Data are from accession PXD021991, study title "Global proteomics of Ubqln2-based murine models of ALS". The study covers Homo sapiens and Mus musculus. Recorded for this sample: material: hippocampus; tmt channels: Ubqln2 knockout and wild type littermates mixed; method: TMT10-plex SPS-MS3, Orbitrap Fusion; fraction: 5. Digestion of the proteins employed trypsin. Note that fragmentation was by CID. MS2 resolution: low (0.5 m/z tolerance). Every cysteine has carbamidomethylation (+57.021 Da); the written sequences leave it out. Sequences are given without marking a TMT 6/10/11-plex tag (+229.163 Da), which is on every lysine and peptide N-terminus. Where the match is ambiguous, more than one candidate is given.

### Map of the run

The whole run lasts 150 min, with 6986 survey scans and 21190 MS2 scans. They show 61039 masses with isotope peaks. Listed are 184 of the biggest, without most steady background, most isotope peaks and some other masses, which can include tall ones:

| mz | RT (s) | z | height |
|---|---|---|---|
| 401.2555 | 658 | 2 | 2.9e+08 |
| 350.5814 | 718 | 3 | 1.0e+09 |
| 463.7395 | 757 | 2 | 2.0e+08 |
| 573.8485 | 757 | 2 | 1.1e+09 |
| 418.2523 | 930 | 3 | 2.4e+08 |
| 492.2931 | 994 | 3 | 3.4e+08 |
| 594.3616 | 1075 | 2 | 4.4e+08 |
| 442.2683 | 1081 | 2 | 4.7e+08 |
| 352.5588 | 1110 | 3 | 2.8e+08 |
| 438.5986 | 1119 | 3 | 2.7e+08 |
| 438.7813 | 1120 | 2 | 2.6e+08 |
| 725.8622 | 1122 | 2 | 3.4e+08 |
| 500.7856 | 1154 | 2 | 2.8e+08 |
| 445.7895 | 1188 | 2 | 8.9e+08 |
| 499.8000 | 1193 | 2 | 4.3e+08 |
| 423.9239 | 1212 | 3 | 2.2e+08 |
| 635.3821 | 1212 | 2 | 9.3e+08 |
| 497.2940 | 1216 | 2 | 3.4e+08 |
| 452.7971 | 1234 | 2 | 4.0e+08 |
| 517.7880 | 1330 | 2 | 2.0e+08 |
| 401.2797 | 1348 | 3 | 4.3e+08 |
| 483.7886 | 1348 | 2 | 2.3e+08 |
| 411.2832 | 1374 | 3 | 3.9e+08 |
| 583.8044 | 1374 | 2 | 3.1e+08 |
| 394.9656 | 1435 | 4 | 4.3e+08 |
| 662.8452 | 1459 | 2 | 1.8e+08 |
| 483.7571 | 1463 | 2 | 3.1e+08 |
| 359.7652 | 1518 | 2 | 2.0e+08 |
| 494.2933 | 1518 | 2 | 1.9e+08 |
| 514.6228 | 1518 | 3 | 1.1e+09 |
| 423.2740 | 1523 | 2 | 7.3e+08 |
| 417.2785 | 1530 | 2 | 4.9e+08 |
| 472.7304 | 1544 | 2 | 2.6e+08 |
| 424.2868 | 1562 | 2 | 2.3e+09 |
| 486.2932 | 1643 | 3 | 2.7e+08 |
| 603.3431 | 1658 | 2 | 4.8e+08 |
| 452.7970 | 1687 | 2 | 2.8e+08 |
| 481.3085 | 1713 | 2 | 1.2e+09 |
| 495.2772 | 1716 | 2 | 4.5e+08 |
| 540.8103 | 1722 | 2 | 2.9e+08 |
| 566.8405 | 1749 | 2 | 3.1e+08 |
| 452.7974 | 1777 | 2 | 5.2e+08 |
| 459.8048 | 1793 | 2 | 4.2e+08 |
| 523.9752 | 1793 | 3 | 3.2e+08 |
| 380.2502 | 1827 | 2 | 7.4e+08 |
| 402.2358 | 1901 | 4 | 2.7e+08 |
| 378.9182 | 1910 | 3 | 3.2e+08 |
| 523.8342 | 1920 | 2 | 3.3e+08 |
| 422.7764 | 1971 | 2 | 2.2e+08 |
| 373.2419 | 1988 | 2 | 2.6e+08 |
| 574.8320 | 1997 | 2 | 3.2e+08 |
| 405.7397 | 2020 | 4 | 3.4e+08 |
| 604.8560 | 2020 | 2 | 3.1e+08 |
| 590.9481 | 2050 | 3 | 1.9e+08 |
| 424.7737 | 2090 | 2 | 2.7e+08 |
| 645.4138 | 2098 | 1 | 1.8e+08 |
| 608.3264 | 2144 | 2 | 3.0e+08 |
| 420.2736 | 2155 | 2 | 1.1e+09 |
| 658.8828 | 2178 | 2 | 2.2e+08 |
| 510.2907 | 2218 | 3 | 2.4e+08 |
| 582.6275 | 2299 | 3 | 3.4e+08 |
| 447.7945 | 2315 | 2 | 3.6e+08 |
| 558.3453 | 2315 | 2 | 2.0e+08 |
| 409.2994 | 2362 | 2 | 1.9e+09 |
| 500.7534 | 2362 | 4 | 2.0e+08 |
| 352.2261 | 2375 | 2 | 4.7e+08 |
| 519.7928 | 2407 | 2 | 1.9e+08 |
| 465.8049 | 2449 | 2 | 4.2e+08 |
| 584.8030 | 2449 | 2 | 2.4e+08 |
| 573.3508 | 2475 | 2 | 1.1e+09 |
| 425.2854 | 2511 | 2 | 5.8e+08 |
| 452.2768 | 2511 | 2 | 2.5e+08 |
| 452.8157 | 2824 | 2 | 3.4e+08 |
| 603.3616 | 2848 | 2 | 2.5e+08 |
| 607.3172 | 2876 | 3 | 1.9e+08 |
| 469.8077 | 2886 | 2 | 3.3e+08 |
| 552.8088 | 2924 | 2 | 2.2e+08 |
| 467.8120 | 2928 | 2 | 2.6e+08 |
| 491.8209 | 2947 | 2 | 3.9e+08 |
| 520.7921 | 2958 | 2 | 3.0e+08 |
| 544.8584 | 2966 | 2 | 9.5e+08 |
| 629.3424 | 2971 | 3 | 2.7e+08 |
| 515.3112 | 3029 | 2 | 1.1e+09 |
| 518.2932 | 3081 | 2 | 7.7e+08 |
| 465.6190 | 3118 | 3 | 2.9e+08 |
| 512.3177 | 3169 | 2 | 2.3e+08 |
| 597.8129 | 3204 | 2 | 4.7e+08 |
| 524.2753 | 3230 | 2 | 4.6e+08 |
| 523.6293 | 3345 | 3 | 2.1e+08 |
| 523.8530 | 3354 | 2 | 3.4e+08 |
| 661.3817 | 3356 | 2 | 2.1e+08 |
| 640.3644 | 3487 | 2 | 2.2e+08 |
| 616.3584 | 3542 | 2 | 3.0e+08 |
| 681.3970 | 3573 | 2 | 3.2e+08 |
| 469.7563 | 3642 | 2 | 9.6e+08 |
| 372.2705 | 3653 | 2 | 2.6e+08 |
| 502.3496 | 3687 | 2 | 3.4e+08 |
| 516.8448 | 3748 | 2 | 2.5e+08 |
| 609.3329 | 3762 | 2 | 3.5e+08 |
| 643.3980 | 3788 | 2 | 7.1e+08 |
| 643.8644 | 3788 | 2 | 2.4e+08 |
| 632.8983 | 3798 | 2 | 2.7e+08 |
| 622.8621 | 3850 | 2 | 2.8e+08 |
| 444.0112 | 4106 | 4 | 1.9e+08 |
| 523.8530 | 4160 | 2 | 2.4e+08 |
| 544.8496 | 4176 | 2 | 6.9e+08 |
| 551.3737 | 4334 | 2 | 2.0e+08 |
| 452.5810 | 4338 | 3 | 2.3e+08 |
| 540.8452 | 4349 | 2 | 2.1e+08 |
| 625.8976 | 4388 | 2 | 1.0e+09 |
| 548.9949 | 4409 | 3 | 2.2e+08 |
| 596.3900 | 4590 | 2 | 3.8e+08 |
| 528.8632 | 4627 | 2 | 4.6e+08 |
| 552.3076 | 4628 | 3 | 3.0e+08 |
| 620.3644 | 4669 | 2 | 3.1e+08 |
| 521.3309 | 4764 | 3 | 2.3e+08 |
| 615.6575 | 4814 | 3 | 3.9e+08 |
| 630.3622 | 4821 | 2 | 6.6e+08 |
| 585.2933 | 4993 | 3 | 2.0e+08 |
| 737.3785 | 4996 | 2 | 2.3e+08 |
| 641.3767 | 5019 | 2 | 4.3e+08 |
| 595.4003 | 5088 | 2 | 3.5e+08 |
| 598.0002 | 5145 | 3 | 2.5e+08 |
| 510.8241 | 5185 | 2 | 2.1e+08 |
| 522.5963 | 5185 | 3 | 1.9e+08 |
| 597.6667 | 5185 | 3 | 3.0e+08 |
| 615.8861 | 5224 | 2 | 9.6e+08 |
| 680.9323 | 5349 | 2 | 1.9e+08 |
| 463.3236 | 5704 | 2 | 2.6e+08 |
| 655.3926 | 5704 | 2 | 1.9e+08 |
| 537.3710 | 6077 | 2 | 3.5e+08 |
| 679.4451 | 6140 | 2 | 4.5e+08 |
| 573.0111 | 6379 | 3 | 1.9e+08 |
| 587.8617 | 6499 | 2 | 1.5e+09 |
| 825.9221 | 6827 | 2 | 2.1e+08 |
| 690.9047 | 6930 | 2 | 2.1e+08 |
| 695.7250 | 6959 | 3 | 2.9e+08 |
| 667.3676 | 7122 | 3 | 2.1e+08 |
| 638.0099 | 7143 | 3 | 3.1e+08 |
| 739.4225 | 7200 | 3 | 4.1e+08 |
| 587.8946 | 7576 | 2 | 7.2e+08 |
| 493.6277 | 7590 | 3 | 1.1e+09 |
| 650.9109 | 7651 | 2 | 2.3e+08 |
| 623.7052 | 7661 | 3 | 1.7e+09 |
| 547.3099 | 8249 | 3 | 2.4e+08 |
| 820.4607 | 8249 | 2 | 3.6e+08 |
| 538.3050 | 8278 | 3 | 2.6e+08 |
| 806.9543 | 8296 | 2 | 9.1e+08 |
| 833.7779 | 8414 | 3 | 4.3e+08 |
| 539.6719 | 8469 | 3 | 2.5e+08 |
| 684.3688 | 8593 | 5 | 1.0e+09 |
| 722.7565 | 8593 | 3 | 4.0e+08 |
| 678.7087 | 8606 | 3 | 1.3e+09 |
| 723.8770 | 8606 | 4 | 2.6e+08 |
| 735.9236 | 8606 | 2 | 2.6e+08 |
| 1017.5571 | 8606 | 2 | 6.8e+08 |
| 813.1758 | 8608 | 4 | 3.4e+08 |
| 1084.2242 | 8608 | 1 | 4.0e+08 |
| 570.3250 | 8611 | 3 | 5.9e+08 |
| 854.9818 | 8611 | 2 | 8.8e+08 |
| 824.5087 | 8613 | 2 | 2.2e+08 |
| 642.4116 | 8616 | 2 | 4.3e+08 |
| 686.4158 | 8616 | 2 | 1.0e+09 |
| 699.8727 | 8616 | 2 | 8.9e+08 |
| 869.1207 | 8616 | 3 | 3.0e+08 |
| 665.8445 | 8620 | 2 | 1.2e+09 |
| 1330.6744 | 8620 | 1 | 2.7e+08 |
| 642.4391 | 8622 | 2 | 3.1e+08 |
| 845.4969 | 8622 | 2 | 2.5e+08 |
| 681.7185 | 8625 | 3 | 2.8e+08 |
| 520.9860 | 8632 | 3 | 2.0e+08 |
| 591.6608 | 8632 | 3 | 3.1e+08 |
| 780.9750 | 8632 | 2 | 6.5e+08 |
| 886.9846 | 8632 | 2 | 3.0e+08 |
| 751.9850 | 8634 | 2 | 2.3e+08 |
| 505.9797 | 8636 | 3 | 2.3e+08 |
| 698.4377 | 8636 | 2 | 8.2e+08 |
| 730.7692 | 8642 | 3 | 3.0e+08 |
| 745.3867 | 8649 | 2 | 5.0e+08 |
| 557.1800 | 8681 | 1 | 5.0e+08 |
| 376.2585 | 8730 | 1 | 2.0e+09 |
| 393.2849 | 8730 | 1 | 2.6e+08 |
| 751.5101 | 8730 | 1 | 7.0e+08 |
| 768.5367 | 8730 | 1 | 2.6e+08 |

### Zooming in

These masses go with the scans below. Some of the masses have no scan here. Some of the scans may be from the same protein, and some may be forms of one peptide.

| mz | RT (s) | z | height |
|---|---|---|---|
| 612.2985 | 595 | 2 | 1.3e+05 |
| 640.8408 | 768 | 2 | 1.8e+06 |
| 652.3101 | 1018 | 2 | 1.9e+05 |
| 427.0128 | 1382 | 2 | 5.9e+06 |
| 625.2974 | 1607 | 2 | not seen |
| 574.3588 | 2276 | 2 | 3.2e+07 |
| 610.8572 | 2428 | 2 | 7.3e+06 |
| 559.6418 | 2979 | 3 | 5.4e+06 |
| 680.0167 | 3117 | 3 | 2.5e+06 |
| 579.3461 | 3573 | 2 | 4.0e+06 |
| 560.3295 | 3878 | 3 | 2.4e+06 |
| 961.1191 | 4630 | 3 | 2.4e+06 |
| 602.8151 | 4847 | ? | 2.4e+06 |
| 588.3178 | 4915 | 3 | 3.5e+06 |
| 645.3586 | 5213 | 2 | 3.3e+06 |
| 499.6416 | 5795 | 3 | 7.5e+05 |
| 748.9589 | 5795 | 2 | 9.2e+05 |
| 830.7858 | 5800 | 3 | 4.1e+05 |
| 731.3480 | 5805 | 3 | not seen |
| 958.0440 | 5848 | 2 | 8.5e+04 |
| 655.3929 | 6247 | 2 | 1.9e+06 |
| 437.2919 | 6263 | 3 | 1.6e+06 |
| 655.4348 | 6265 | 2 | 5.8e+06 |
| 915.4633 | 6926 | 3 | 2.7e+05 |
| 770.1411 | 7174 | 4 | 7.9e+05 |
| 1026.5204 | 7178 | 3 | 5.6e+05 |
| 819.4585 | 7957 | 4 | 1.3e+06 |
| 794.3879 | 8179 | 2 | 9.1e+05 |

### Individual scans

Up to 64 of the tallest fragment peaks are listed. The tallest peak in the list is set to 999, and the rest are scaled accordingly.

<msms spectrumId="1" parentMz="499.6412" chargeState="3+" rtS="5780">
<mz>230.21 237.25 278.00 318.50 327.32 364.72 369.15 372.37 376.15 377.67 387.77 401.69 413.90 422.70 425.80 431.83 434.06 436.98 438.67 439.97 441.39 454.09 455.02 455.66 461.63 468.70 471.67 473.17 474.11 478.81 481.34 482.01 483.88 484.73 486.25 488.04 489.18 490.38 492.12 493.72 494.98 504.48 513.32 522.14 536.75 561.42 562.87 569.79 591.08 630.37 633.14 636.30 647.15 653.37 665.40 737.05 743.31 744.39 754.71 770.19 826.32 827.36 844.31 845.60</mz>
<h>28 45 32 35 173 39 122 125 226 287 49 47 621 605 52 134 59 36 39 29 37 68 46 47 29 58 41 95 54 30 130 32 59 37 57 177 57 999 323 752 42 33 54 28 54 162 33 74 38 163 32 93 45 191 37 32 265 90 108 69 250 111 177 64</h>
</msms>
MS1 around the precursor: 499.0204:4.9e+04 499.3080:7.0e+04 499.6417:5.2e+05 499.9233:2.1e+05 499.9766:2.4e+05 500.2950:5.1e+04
Ions assigned: 376.15 (y(1)) | 490.38 (y(2)) | 653.37 (y(3)) | 327.32 (y(3)^2+) | 377.67 (y(4)^2+) | 483.88 (y(6)^2+) | 630.37 (b(4)) | 743.31 (b(5)) | 372.37 (b(5)^2+) | 844.31 (b(6)) | 422.70 (b(6)^2+) | 561.42 (b(8)^2+) | 473.17 (y(2)-17) | 636.30 (y(3)-17) | 513.32 (b(3)-18) | 413.90 (b(6)-18^2+) | 493.72 (p-18^3+) | 744.39 (b(5) iso1)
Leading candidate: VTTVITYNK
Conf.: secure
Lower-ranked matches: none found
From: VPS10 domain-containing receptor SorCS2 (Sorcs2, Q9EPR5)

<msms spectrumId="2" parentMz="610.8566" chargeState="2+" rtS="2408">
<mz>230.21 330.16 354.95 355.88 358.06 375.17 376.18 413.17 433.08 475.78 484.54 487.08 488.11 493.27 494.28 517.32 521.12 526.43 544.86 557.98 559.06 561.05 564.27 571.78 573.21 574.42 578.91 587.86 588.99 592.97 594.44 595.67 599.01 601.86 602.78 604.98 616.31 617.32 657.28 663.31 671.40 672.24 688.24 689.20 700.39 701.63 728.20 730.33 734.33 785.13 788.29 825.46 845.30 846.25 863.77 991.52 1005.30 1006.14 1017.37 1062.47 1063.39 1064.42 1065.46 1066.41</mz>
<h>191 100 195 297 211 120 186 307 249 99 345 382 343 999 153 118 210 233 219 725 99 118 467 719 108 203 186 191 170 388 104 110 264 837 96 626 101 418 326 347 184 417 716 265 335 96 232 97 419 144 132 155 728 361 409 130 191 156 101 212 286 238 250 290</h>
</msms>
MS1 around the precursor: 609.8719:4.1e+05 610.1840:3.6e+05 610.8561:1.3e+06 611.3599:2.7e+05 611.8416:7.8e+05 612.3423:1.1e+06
Ions assigned: 376.18 (y(1)) | 433.08 (y(2)) | 564.27 (y(3)) | 663.31 (y(4)) | 734.33 (y(5)) | 358.06 (b(1)) | 487.08 (b(2)) | 657.28 (b(4)) | 788.29 (b(5)) | 845.30 (b(6)) | 330.16 (a(1)) | 601.86 (p-18^2+) | 846.25 (b(6) iso1)
Leading candidate: QEAVMGK
Conf.: secure
Lower-ranked matches: none found
From: TNF receptor-associated factor 3 (Traf3, Q60803)

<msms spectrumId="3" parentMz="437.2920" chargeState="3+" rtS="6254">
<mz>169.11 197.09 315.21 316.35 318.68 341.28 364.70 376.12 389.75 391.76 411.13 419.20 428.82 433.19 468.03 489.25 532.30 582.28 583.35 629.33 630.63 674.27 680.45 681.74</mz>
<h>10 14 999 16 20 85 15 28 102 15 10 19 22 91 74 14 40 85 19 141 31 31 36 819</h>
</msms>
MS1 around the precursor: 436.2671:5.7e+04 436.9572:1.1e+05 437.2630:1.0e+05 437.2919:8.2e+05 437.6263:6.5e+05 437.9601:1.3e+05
Ions assigned: 376.12 (y(1)) | 433.19 (y(2)) | 532.30 (y(3)) | 629.33 (y(4)) | 582.28 (b(4)) | 341.28 (b(5)^2+) | 389.75 (b(6)^2+) | 468.03 (b(8)^2+) | 315.21 (a(1) or y(4)^2+) | 583.35 (b(4) iso1)
Leading candidate: IPAAVPVGK
Conf.: secure
Lower-ranked matches: none found
From: Junctional adhesion molecule C (Jam3, Q9D8B7)

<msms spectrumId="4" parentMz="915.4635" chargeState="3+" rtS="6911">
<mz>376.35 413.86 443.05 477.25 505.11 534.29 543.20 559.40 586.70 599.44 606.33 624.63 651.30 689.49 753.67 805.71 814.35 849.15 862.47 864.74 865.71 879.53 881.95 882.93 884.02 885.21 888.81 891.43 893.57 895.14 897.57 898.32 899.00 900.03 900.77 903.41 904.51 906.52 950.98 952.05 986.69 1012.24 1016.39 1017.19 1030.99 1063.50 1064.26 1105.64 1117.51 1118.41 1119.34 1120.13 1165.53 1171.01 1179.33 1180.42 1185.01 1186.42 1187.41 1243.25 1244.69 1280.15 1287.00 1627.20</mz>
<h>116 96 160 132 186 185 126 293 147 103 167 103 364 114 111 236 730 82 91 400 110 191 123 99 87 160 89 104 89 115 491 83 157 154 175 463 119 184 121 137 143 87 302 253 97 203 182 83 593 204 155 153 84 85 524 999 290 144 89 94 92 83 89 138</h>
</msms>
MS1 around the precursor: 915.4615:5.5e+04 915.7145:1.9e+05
Ions assigned: 376.35 (y(1)) | 477.25 (y(2)) | 1012.24 (y(6)) | 1186.42 (y(8)) | 814.35 (y(12)^2+) | 864.74 (y(13)^2+) | 903.41 (b(7)) | 1016.39 (b(8)) | 1117.51 (b(9)) | 1185.01 (b(20)^2+) | 606.33 (y(3)-18) | 904.51 (b(7) iso1) | 1118.41 (b(9) iso1) | 1187.41 (y(8) iso1)
Leading candidate: LSSDATVLTPNTESSCDLM(+15.99)TK
Conf.: probable
Lower-ranked matches: none found
From: AP-1 complex-associated regulatory protein (AP1AR, Q63HQ0, Homo sapiens)

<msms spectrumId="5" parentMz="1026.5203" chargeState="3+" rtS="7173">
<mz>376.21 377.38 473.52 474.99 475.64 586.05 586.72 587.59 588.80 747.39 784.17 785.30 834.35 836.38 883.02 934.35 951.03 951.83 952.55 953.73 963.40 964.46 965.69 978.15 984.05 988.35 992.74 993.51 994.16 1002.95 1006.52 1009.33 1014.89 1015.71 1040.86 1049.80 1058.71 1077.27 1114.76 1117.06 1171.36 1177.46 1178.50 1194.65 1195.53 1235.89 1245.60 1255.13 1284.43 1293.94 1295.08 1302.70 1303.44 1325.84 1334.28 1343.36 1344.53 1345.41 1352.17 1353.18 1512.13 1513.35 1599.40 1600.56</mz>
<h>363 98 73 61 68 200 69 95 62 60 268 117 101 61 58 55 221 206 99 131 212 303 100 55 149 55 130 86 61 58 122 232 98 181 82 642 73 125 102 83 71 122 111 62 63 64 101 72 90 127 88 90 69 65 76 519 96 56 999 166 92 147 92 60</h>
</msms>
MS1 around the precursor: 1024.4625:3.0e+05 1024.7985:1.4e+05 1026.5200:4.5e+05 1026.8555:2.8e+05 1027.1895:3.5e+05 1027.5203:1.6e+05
Ions assigned: 376.21 (y(1)) | 834.35 (y(5)) | 963.40 (y(6)) | 1177.46 (y(8)) | 952.55 (b(7)) | 1194.65 (b(9)) | 951.03 (b(16)^2+) | 747.39 (b(12)-18^2+) | 784.17 (y(12)^2+ or b(5)) | 377.38 (y(1) iso1) | 1178.50 (y(8) iso1)
Leading candidate: ENIPTPALESTESSNTTIEDEDVK
Conf.: secure
Lower-ranked matches: none found
From: Isoform Delta 4 of Calcium/calmodulin-dependent protein kinase type II subunit delta (CAMK2D, Q13557-4, Homo sapiens) (or a close relative)

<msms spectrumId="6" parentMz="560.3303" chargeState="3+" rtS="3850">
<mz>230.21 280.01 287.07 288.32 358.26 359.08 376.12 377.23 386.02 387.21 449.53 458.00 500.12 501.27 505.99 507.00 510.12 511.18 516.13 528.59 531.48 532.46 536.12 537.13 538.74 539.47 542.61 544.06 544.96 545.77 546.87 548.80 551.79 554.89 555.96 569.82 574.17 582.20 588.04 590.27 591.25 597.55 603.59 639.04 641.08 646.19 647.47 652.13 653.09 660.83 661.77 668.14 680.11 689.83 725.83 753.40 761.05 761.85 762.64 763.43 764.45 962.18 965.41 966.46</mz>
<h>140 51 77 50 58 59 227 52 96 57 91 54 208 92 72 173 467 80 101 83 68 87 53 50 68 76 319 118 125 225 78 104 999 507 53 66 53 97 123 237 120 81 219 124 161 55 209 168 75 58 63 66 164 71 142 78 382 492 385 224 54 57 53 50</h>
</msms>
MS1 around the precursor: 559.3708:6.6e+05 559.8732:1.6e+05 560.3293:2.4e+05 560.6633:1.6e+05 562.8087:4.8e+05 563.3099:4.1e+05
Ions assigned: no ion series assigned
Leading candidate: unidentified

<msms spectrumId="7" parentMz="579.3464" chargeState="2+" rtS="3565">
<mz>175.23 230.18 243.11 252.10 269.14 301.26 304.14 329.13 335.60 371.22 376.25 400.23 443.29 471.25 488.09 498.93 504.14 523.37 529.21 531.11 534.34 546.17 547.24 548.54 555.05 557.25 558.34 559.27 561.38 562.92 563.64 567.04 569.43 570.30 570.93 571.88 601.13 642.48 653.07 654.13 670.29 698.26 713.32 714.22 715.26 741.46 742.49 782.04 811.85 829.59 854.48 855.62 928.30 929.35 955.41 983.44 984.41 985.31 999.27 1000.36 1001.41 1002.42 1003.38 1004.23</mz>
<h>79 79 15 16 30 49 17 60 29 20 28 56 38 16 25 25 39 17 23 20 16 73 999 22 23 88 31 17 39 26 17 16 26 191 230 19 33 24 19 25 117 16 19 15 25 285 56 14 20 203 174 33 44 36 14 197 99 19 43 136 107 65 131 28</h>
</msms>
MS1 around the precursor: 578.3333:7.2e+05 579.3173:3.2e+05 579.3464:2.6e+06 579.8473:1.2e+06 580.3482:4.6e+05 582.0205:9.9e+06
Ions assigned: 175.23 (y(1)) | 304.14 (y(2)) | 488.09 (y(4)) | 715.26 (y(6)) | 829.59 (y(7)) | 329.13 (b(1)) | 443.29 (b(2)) | 557.25 (b(3)) | 670.29 (b(4)) | 741.46 (b(5)) | 854.48 (b(6)) | 983.44 (b(7)) | 400.23 (y(3)-17) | 529.21 (a(3)) | 570.30 (p-18^2+) | 558.34 (b(3) iso1) | 742.49 (b(5) iso1) | 855.62 (b(6) iso1) | 984.41 (b(7) iso1)
Leading candidate: VNNLALER
Conf.: secure
Lower-ranked matches: none found
From: BMP/retinoic acid-inducible neural-specific protein 2 (Brinp2, Q6DFY8)

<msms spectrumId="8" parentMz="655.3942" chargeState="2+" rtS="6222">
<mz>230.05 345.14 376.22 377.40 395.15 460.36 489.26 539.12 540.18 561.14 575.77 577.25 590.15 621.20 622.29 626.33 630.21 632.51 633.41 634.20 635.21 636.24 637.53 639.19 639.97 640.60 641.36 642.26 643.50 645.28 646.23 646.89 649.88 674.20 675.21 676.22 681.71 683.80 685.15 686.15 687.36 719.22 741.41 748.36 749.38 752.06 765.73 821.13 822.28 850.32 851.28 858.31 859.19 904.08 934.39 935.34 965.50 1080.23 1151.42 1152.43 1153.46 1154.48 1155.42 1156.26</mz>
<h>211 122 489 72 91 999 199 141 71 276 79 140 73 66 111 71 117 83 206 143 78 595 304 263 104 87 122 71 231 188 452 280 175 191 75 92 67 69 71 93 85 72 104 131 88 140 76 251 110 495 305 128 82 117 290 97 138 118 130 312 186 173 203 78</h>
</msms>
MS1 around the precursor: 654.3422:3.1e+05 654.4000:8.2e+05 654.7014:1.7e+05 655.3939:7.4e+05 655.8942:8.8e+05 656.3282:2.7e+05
Ions assigned: 376.22 (y(1)) | 489.26 (y(2)) | 636.24 (y(3)) | 850.32 (y(5)) | 965.50 (y(6)) | 345.14 (b(1)) | 460.36 (b(2)) | 561.14 (b(3)) | 674.20 (b(4)) | 821.13 (b(5)) | 934.39 (b(6)) | 646.23 (p-18^2+) | 377.40 (y(1) iso1) | 675.21 (b(4) iso1) | 822.28 (b(5) iso1) | 851.28 (y(5) iso1) | 935.34 (b(6) iso1)
Leading candidate: DDTIFIK
Conf.: probable
Lower-ranked matches: DDTLFLK [outside chance]
Mass alone cannot separate the I and L versions.
From: TNF receptor-associated factor 3 (Traf3, Q60803) (or a close relative)

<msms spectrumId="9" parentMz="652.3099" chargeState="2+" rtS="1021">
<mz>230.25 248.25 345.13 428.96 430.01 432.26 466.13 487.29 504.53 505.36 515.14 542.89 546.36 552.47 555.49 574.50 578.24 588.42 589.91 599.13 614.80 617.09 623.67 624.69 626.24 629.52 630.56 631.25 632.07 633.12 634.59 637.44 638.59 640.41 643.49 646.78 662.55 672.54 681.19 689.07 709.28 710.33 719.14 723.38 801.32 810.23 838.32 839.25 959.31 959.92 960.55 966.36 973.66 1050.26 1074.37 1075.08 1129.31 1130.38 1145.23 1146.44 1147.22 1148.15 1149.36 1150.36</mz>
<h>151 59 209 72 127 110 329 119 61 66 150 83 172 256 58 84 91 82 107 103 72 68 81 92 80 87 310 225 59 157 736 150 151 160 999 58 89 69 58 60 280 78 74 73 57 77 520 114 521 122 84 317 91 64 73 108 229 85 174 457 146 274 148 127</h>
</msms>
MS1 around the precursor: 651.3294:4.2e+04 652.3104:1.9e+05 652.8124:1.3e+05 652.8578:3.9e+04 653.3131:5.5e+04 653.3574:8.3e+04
Ions assigned: 466.13 (y(3)) | 959.31 (y(8)) | 345.13 (b(1)) | 709.28 (b(5)) | 838.32 (b(6)) | 966.36 (b(7)) | 1129.31 (b(8)) | 578.24 (y(4)-17) | 681.19 (a(5)) | 810.23 (a(6)) | 643.49 (p-18^2+) | 710.33 (b(5) iso1) | 839.25 (b(6) iso1) | 1130.38 (b(8) iso1)
Leading candidate: DGGSYEQYR
Conf.: secure
Lower-ranked matches: none found
From: Extracellular sulfatase Sulf-2 (Sulf2, Q8CFG0)

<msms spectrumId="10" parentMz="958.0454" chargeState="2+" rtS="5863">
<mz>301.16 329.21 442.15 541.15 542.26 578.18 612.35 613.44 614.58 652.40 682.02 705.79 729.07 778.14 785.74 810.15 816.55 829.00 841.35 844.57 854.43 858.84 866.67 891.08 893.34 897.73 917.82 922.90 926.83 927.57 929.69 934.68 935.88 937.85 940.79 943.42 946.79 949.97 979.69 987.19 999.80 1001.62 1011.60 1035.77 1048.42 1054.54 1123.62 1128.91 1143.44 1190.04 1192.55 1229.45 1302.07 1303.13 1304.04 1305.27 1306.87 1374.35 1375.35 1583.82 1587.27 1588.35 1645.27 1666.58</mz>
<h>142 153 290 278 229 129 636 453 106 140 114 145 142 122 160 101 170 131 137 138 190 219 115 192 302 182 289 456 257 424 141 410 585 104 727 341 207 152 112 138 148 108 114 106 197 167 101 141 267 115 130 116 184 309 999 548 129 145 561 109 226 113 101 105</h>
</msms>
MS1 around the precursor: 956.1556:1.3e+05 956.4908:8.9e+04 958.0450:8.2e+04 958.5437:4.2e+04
Ions assigned: no ion series assigned
Leading candidate: no reliable match

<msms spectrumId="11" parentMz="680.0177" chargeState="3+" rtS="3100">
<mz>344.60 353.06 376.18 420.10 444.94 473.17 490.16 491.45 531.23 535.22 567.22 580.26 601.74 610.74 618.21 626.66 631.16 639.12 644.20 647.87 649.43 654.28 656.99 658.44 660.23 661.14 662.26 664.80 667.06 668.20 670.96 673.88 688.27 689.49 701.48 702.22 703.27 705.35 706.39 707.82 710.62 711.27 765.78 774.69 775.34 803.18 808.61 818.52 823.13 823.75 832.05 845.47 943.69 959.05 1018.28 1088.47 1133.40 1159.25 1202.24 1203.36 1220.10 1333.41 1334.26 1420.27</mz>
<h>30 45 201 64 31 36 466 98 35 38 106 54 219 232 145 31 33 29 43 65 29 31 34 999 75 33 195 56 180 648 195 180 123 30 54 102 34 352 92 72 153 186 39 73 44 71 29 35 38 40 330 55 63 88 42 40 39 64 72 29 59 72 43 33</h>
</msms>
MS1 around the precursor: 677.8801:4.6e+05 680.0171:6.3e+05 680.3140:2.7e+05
Ions assigned: 376.18 (y(1)) | 490.16 (y(2)) | 705.35 (y(4)) | 353.06 (y(4)^2+) | 818.52 (y(5)) | 702.22 (b(4)) | 803.18 (b(5)) | 1018.28 (b(7)) | 1133.40 (b(8)) | 567.22 (b(8)^2+) | 610.74 (b(9)^2+) | 1333.41 (b(10)) | 667.06 (b(10)^2+) | 711.27 (b(11)^2+) | 832.05 (b(13)^2+) | 473.17 (y(2)-17) | 688.27 (y(4)-17) | 601.74 (b(9)-18^2+) | 658.44 (b(10)-18^2+) | 618.21 (y(3) or y(9)^2+) | 673.88 (p-18^3+) | 703.27 (b(4) iso1) | 706.39 (y(4) iso1) | 1334.26 (b(10) iso1)
Leading candidate: VDEETSQDSLSQNK
Conf.: secure
Lower-ranked matches: none found
From: Trimethylguanosine synthase (Tgs1, Q923W1)

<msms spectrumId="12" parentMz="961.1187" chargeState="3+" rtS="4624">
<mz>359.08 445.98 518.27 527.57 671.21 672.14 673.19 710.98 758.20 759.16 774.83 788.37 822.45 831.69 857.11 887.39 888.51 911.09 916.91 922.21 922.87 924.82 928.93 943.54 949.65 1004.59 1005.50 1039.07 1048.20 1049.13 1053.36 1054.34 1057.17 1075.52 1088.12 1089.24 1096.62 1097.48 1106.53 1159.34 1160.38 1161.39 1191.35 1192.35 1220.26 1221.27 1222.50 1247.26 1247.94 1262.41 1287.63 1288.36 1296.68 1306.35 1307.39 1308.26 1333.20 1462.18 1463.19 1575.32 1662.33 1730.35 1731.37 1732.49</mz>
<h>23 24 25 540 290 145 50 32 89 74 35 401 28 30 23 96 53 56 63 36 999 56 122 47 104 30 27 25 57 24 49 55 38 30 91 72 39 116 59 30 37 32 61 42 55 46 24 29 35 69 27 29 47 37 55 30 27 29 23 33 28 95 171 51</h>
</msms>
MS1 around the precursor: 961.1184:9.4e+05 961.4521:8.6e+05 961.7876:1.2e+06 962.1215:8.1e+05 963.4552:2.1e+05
Ions assigned: 359.08 (y(3)) | 445.98 (y(4)) | 671.21 (y(6)) | 758.20 (y(7)) | 527.57 (y(10)^2+) | 1220.26 (y(11)) | 1307.39 (y(12)) | 774.83 (y(14)^2+) | 1054.34 (y(20)^2+) | 887.39 (b(6)) | 1088.12 (b(8)) | 1159.34 (b(9)) | 788.37 (b(13)^2+) | 1097.48 (b(19)-18^2+ or b(19)-17^2+) | 928.93 (p-98^3+) | 672.14 (y(6) iso1) | 888.51 (b(6) iso1) | 1089.24 (b(8) iso1) | 1221.27 (y(11) iso1) | 1308.26 (y(12) iso1)
Leading candidate: QAEDTISNASSQLSS(+79.97)PPTSPQSSPR
Conf.: favoured
Lower-ranked matches: QAEDTISNASSQLS(+79.97)SPPTSPQSSPR [outside chance]; QAEDTISNASSQLSSPPTS(+79.97)PQSSPR [outside chance]
These differ only in where the modification sits.
From: Rap guanine nucleotide exchange factor 2 (Rapgef2, Q8CHG7)

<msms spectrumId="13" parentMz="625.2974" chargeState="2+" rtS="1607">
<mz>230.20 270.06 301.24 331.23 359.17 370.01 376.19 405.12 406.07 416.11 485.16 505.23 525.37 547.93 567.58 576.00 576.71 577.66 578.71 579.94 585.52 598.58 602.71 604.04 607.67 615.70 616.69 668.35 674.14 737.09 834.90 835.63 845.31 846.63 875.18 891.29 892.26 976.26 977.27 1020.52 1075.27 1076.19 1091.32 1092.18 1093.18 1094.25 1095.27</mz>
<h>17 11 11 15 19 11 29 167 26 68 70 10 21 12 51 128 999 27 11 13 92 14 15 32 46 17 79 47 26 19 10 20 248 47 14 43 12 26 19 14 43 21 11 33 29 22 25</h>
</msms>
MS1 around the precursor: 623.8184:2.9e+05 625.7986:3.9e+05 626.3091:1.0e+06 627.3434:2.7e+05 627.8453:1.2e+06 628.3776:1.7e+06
Ions assigned: 405.12 (y(3)) | 674.14 (y(6)) | 891.29 (y(8)) | 416.11 (b(2)) | 576.00 (b(3)) | 845.31 (b(6)) | 976.26 (b(7)) | 1075.27 (b(8)) | 406.07 (y(3) iso1) | 892.26 (y(8) iso1) | 977.27 (b(7) iso1) | 1076.19 (b(8) iso1)
Leading candidate: EGCPGDMVR
Conf.: secure
Lower-ranked matches: none found
From: E3 ubiquitin-protein ligase DZIP3 (Dzip3, Q7TPV2)

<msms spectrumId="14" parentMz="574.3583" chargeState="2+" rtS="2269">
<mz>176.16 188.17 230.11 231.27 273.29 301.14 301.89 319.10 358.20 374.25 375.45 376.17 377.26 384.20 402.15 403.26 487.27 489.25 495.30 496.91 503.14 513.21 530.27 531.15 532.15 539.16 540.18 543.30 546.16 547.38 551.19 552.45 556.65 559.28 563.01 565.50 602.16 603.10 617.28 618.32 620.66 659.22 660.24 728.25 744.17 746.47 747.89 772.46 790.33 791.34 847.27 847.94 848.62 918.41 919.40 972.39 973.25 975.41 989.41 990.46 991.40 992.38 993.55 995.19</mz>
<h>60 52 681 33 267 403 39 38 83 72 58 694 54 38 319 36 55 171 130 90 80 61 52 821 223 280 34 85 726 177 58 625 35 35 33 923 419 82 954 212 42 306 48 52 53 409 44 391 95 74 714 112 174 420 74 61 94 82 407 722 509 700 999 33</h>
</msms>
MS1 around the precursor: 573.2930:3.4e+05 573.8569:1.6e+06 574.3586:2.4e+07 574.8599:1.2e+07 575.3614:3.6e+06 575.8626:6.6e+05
Ions assigned: 376.17 (y(1)) | 489.25 (y(2)) | 546.16 (y(3)) | 617.28 (y(4)) | 746.47 (y(5)) | 847.27 (y(6)) | 301.14 (b(1)) | 402.15 (b(2)) | 531.15 (b(3)) | 602.16 (b(4)) | 659.22 (b(5)) | 772.46 (b(6)) | 358.20 (y(1)-18) | 728.25 (y(5)-18) | 384.20 (b(2)-18) | 513.21 (b(3)-18) | 503.14 (a(3)) | 565.50 (p-18^2+) | 377.26 (y(1) iso1) | 403.26 (b(2) iso1) | 532.15 (b(3) iso1) | 603.10 (b(4) iso1) | 618.32 (y(4) iso1) | 660.24 (b(5) iso1)
Leading candidate: ATEAGLK
Conf.: secure
Lower-ranked matches: none found
From: Rap guanine nucleotide exchange factor 2 (Rapgef2, Q8CHG7)

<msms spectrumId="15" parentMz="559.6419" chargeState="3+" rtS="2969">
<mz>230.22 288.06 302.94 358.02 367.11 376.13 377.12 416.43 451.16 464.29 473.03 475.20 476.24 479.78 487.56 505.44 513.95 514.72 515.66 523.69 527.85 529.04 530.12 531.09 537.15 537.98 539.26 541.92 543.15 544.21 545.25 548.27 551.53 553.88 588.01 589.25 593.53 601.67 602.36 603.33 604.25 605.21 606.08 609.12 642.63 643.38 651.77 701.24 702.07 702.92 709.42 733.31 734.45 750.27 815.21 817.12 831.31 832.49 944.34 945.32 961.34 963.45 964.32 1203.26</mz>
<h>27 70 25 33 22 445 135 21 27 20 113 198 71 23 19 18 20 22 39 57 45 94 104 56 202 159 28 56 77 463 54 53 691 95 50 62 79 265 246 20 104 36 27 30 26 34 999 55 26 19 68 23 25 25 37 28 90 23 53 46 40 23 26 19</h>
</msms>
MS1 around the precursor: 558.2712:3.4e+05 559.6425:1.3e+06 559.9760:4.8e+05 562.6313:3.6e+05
Ions assigned: 376.13 (y(1)) | 475.20 (y(2)) | 604.25 (y(3)) | 733.31 (y(4)) | 367.11 (y(4)^2+) | 529.04 (b(3)) | 701.24 (b(5)) | 815.21 (b(6)) | 944.34 (b(7)) | 473.03 (b(7)^2+) | 537.15 (b(8)^2+) | 601.67 (b(9)^2+) | 651.77 (b(10)^2+) | 553.88 (p-18^3+) | 377.12 (y(1) iso1) | 476.24 (y(2) iso1) | 605.21 (y(3) iso1) | 702.07 (b(5) iso1)
Leading candidate: VAETANEEEVK
Conf.: probable
Lower-ranked matches: GVSMPNM(+15.99)LEPK [outside chance]
Another sequence also explains some of the peaks.
From: ATP-binding cassette sub-family E member 1 (Abce1, P61222)

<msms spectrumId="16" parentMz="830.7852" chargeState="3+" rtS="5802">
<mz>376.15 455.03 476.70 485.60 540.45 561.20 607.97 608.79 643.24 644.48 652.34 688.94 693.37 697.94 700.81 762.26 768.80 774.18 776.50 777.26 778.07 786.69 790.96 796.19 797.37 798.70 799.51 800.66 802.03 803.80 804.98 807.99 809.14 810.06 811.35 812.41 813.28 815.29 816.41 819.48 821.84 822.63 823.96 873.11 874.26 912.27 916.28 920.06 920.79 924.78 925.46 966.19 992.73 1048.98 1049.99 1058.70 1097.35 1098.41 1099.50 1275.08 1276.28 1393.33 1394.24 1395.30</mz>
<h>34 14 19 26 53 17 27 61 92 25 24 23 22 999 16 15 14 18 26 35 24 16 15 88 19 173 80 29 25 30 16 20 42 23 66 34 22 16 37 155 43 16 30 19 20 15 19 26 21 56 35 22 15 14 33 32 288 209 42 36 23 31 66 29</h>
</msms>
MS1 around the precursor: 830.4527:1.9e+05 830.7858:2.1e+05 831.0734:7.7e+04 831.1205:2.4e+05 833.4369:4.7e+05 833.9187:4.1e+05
Ions assigned: 376.15 (y(1)) | 652.34 (y(3)) | 643.24 (b(5)) | 811.35 (b(7)) | 1097.35 (b(10)) | 920.06 (b(16)^2+) | 925.46 (y(5)-18) | 812.41 (b(7) iso1) | 1098.41 (b(10) iso1)
Leading candidate: AGGEVPAGTQPPQQQYYLK
Conf.: probable
Lower-ranked matches: none found
From: Protein LRATD1 (Lratd1, Q9D650)

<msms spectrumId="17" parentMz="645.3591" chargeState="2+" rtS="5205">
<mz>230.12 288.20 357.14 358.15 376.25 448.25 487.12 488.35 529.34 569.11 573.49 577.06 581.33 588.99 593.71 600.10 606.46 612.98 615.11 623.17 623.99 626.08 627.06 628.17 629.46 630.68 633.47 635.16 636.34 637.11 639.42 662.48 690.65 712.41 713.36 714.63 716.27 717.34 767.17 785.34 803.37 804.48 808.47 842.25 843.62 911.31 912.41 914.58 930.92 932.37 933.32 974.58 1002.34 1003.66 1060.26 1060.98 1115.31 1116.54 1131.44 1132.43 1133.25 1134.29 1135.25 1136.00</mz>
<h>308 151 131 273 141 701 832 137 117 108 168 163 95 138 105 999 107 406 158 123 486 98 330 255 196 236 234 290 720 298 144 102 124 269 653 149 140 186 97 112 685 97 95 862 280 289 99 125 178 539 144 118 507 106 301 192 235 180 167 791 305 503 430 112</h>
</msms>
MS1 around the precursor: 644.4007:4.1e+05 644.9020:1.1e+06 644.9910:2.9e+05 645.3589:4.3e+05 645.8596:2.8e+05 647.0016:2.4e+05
Ions assigned: 288.20 (y(2)) | 448.25 (y(3)) | 577.06 (y(4)) | 803.37 (y(6)) | 932.37 (y(7)) | 358.15 (b(1)) | 487.12 (b(2)) | 713.36 (b(4)) | 842.25 (b(5)) | 1002.34 (b(6)) | 785.34 (y(6)-18) | 636.34 (p-18^2+) | 804.48 (y(6) iso1) | 933.32 (y(7) iso1)
Leading candidate: QELLECIR
Conf.: secure
Lower-ranked matches: none found
From: Branched-chain-amino-acid aminotransferase, mitochondrial (Bcat2, O35855)

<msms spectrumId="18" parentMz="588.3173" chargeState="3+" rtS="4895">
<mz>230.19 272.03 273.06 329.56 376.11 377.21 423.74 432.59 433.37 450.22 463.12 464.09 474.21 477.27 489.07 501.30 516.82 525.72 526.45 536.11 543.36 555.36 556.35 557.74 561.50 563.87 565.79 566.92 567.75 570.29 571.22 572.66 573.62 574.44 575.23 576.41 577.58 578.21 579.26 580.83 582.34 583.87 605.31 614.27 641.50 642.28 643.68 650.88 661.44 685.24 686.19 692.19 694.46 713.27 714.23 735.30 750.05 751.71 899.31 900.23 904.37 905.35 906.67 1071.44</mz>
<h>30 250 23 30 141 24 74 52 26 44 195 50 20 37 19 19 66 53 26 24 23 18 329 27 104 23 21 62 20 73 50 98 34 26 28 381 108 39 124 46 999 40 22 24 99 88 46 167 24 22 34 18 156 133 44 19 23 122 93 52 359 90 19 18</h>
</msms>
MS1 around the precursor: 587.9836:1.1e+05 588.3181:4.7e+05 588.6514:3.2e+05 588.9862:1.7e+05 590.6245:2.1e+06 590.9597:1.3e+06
Ions assigned: 376.11 (y(1)) | 463.12 (y(2)) | 432.59 (y(6)^2+) | 525.72 (y(7)^2+) | 561.50 (y(8)^2+) | 713.27 (b(5)) | 899.31 (b(6)) | 450.22 (b(6)^2+) | 1071.44 (b(8)) | 536.11 (b(8)^2+) | 650.88 (b(10)^2+) | 694.46 (b(11)^2+) | 614.27 (a(4)) | 582.34 (p-18^3+) | 377.21 (y(1) iso1) | 464.09 (y(2) iso1) | 714.23 (b(5) iso1) | 900.23 (b(6) iso1)
Leading candidate: VPDTAWDGTQSK
Conf.: secure
Lower-ranked matches: none found
From: Spectrin beta chain (Sptbn2, Q68FG2)

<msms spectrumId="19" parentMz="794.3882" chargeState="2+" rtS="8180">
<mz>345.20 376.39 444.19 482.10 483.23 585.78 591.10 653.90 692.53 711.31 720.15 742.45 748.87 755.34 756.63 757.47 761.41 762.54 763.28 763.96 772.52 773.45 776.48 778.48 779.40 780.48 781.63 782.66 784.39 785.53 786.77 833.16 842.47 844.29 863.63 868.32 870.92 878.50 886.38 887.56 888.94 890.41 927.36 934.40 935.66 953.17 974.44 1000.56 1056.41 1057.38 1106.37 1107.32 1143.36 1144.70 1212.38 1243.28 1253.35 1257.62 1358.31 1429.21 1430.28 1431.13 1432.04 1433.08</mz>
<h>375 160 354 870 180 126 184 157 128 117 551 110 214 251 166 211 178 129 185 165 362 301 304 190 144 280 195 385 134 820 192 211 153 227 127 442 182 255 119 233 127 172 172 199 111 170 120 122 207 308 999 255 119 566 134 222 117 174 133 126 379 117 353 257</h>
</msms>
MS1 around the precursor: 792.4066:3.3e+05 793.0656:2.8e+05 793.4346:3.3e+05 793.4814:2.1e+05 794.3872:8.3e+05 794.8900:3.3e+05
Ions assigned: 482.10 (y(3)) | 755.34 (y(6)) | 868.32 (y(7)) | 1144.70 (y(9)) | 1243.28 (y(10)) | 345.20 (b(1)) | 444.19 (b(2)) | 591.10 (b(3)) | 720.15 (b(4)) | 934.40 (b(6)) | 1106.37 (b(8)) | 785.53 (p-18^2+) | 483.23 (y(3) iso1) | 1107.32 (b(8) iso1)
Leading candidate: DVFELTGDFCR
Conf.: secure
Lower-ranked matches: none found
From: CXXC-type zinc finger protein 1 (Cxxc1, Q9CWW7)

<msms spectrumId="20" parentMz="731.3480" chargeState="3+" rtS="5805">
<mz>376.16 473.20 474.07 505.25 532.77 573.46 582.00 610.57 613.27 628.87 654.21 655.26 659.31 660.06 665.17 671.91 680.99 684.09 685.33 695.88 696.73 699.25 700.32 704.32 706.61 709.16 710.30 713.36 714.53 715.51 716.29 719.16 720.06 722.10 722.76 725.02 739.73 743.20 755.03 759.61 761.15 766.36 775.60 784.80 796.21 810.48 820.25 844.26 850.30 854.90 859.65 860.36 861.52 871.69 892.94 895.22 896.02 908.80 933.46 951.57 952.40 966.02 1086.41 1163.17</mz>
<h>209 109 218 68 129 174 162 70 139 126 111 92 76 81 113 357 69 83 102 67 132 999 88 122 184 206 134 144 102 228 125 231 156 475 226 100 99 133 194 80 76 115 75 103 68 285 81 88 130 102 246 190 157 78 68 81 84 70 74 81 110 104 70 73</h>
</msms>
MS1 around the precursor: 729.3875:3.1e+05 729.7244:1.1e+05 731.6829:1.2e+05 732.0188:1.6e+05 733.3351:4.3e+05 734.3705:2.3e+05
Ions assigned: 474.07 (y(4)) | 671.91 (y(14)^2+) | 850.30 (b(6)) | 1163.17 (b(9)) | 610.57 (b(10)^2+) | 696.73 (b(12)^2+) | 810.48 (b(15)^2+) | 895.22 (b(17)^2+) | 892.94 (y(19)-18^2+) | 659.31 (b(11)-18^2+)
Leading candidate: CGGCGEDVVGDGAGVVALDR
Conf.: probable
Lower-ranked matches: none found
From: Thyroid receptor-interacting protein 6 (Trip6, Q9Z1Y4)

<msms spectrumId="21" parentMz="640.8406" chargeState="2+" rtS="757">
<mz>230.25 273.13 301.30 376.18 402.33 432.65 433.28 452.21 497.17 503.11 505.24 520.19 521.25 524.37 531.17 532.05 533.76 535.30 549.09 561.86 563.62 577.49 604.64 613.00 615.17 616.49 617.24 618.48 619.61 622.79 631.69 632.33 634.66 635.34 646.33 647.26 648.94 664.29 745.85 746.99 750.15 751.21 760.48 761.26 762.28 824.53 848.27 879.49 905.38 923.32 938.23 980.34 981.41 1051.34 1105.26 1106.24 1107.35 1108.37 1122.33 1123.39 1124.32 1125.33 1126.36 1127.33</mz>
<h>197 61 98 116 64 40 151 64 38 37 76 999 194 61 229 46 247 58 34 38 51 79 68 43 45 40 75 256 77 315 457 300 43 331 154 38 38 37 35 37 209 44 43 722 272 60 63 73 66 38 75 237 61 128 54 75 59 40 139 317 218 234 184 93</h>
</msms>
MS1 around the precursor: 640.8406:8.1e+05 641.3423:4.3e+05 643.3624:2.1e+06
Ions assigned: 376.18 (y(1)) | 433.28 (y(2)) | 520.19 (y(3)) | 635.34 (y(4)) | 750.15 (y(5)) | 879.49 (y(6)) | 980.34 (y(7)) | 301.30 (b(1)) | 402.33 (b(2)) | 531.17 (b(3)) | 646.33 (b(4)) | 761.26 (b(5)) | 848.27 (b(6)) | 905.38 (b(7)) | 617.24 (y(4)-18) | 273.13 (a(1)) | 631.69 (p-18^2+) | 521.25 (y(3) iso1) | 532.05 (b(3) iso1) | 647.26 (b(4) iso1) | 751.21 (y(5) iso1) | 762.28 (b(5) iso1) | 981.41 (y(7) iso1)
Leading candidate: ATEDDSGK
Conf.: secure
Lower-ranked matches: none found
From: Trans-Golgi network integral membrane protein 1 (Tgoln1, Q62313) (or a close relative)

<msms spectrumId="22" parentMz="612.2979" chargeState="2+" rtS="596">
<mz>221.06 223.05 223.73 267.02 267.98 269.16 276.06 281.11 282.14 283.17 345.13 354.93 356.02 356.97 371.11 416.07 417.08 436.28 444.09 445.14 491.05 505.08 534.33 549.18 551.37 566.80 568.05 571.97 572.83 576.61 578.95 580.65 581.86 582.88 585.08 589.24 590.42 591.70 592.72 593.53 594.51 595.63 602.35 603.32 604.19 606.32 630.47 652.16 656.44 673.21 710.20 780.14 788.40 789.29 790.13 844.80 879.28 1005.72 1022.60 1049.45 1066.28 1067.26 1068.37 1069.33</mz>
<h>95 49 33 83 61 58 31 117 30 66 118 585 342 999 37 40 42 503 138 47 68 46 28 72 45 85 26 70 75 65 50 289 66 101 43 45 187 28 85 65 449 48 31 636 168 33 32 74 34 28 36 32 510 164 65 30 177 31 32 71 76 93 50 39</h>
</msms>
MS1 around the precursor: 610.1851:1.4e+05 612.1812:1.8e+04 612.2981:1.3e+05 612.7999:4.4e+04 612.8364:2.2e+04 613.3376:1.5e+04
Ions assigned: 276.06 (y(2)) | 436.28 (y(3)) | 652.16 (y(5)) | 780.14 (y(6)) | 879.28 (y(7)) | 345.13 (b(1)) | 444.09 (b(2)) | 673.21 (b(4)) | 788.40 (b(5)) | 1049.45 (b(7)) | 267.02 (y(4)-18^2+) | 416.07 (a(2)) | 603.32 (p-18^2+) | 445.14 (b(2) iso1) | 789.29 (b(5) iso1)
Leading candidate: DVQTDCTR
Conf.: secure
Lower-ranked matches: none found
From: Phosphatidylinositol 4,5-bisphosphate 5-phosphatase A (Inpp5j, P59644)

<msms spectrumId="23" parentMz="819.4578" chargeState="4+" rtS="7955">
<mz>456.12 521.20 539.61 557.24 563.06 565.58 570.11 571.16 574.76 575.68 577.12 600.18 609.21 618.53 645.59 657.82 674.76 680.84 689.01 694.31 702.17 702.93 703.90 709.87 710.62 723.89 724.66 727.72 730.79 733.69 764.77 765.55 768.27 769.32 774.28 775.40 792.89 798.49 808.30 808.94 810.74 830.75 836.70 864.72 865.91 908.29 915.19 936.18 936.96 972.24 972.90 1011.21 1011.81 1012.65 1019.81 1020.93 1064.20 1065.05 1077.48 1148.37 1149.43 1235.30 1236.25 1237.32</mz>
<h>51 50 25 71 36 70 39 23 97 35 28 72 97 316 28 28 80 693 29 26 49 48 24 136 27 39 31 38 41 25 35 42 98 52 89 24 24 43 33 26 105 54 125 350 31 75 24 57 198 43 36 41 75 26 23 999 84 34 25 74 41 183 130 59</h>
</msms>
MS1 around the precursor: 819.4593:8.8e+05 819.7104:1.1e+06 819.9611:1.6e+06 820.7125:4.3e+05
Ions assigned: 570.11 (y(3)) | 768.27 (y(5)) | 864.72 (y(12)^2+) | 936.96 (y(14)^2+) | 1020.93 (y(16)^2+) | 680.84 (y(16)^3+) | 1064.20 (y(17)^2+) | 709.87 (y(17)^3+) | 1077.48 (b(9)) | 574.76 (b(10)^2+) | 1235.30 (b(11)) | 674.76 (y(16)-18^3+) | 618.53 (b(11)^2+ or y(14)-18^3+) | 774.28 (b(6) or b(15)^2+) | 769.32 (y(5) iso1) | 1236.25 (b(11) iso1)
Leading candidate: LLSSSGTSDASPAGSPALASYKPTPPK
Conf.: secure
Lower-ranked matches: none found
From: Coiled-coil domain-containing protein 92 (Ccdc92, Q8VDN4)

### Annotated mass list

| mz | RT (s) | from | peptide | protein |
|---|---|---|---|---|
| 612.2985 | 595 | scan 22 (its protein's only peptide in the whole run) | DVQTDCTR | Inpp5j (rests on one peptide) |
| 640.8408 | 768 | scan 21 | ATEDDSGK | Tgoln1 (or a close relative) |
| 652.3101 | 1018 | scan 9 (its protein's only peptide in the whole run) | DGGSYEQYR | Sulf2 (rests on one peptide) |
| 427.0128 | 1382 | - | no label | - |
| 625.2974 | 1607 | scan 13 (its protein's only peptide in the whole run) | EGCPGDMVR | Dzip3 (rests on one peptide) |
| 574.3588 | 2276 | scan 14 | ATEAGLK | Rapgef2 |
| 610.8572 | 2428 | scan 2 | QEAVMGK | Traf3 |
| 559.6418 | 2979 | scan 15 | VAETANEEEVK | Abce1 |
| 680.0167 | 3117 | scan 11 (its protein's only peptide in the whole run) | VDEETSQDSLSQNK | Tgs1 (rests on one peptide) |
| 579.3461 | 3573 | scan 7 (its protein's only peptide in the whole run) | VNNLALER | Brinp2 (rests on one peptide) |
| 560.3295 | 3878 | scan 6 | no label | - |
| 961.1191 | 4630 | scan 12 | QAEDTISNASSQLSS(+79.97)PPTSPQSSPR (site uncertain) | Rapgef2 |
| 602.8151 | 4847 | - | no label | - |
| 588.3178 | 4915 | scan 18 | VPDTAWDGTQSK | Sptbn2 |
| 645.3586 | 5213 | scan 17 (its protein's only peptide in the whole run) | QELLECIR | Bcat2 (rests on one peptide) |
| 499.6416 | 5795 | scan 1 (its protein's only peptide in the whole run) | VTTVITYNK | Sorcs2 (rests on one peptide) |
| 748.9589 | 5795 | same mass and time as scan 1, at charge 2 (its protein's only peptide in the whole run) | VTTVITYNK | Sorcs2 (rests on one peptide) |
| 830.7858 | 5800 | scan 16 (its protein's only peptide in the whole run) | AGGEVPAGTQPPQQQYYLK | Lratd1 (rests on one peptide) |
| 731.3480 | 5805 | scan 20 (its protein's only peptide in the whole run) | CGGCGEDVVGDGAGVVALDR | Trip6 (rests on one peptide) |
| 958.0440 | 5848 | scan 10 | no label | - |
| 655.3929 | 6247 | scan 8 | DDTIFIK | Traf3 (or a close relative) |
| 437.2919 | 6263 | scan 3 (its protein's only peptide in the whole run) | IPAAVPVGK | Jam3 (rests on one peptide) |
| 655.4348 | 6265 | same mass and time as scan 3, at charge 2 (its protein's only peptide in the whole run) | IPAAVPVGK | Jam3 (rests on one peptide) |
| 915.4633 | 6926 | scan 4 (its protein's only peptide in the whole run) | LSSDATVLTPNTESSCDLM(+15.99)TK | AP1AR (rests on one peptide) |
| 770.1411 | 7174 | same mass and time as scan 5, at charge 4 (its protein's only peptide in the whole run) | ENIPTPALESTESSNTTIEDEDVK | CAMK2D (or a close relative) (rests on one peptide) |
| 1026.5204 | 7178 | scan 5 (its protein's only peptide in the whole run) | ENIPTPALESTESSNTTIEDEDVK | CAMK2D (or a close relative) (rests on one peptide) |
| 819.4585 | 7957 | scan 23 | LLSSSGTSDASPAGSPALASYKPTPPK | Ccdc92 |
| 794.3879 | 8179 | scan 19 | DVFELTGDFCR | Cxxc1 |

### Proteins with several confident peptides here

- Scans 2 and 8: 2 peptides of TNF receptor-associated factor 3 (Traf3, Q60803). These scans cover residues 429-435 and 550-556 of its 567 residues. 1 of the peptides could also come from a close relative.
- Scans 12 and 14: 2 peptides of Rap guanine nucleotide exchange factor 2 (Rapgef2, Q8CHG7). These scans cover residues 422-428 and 1101-1125 of its 1496 residues.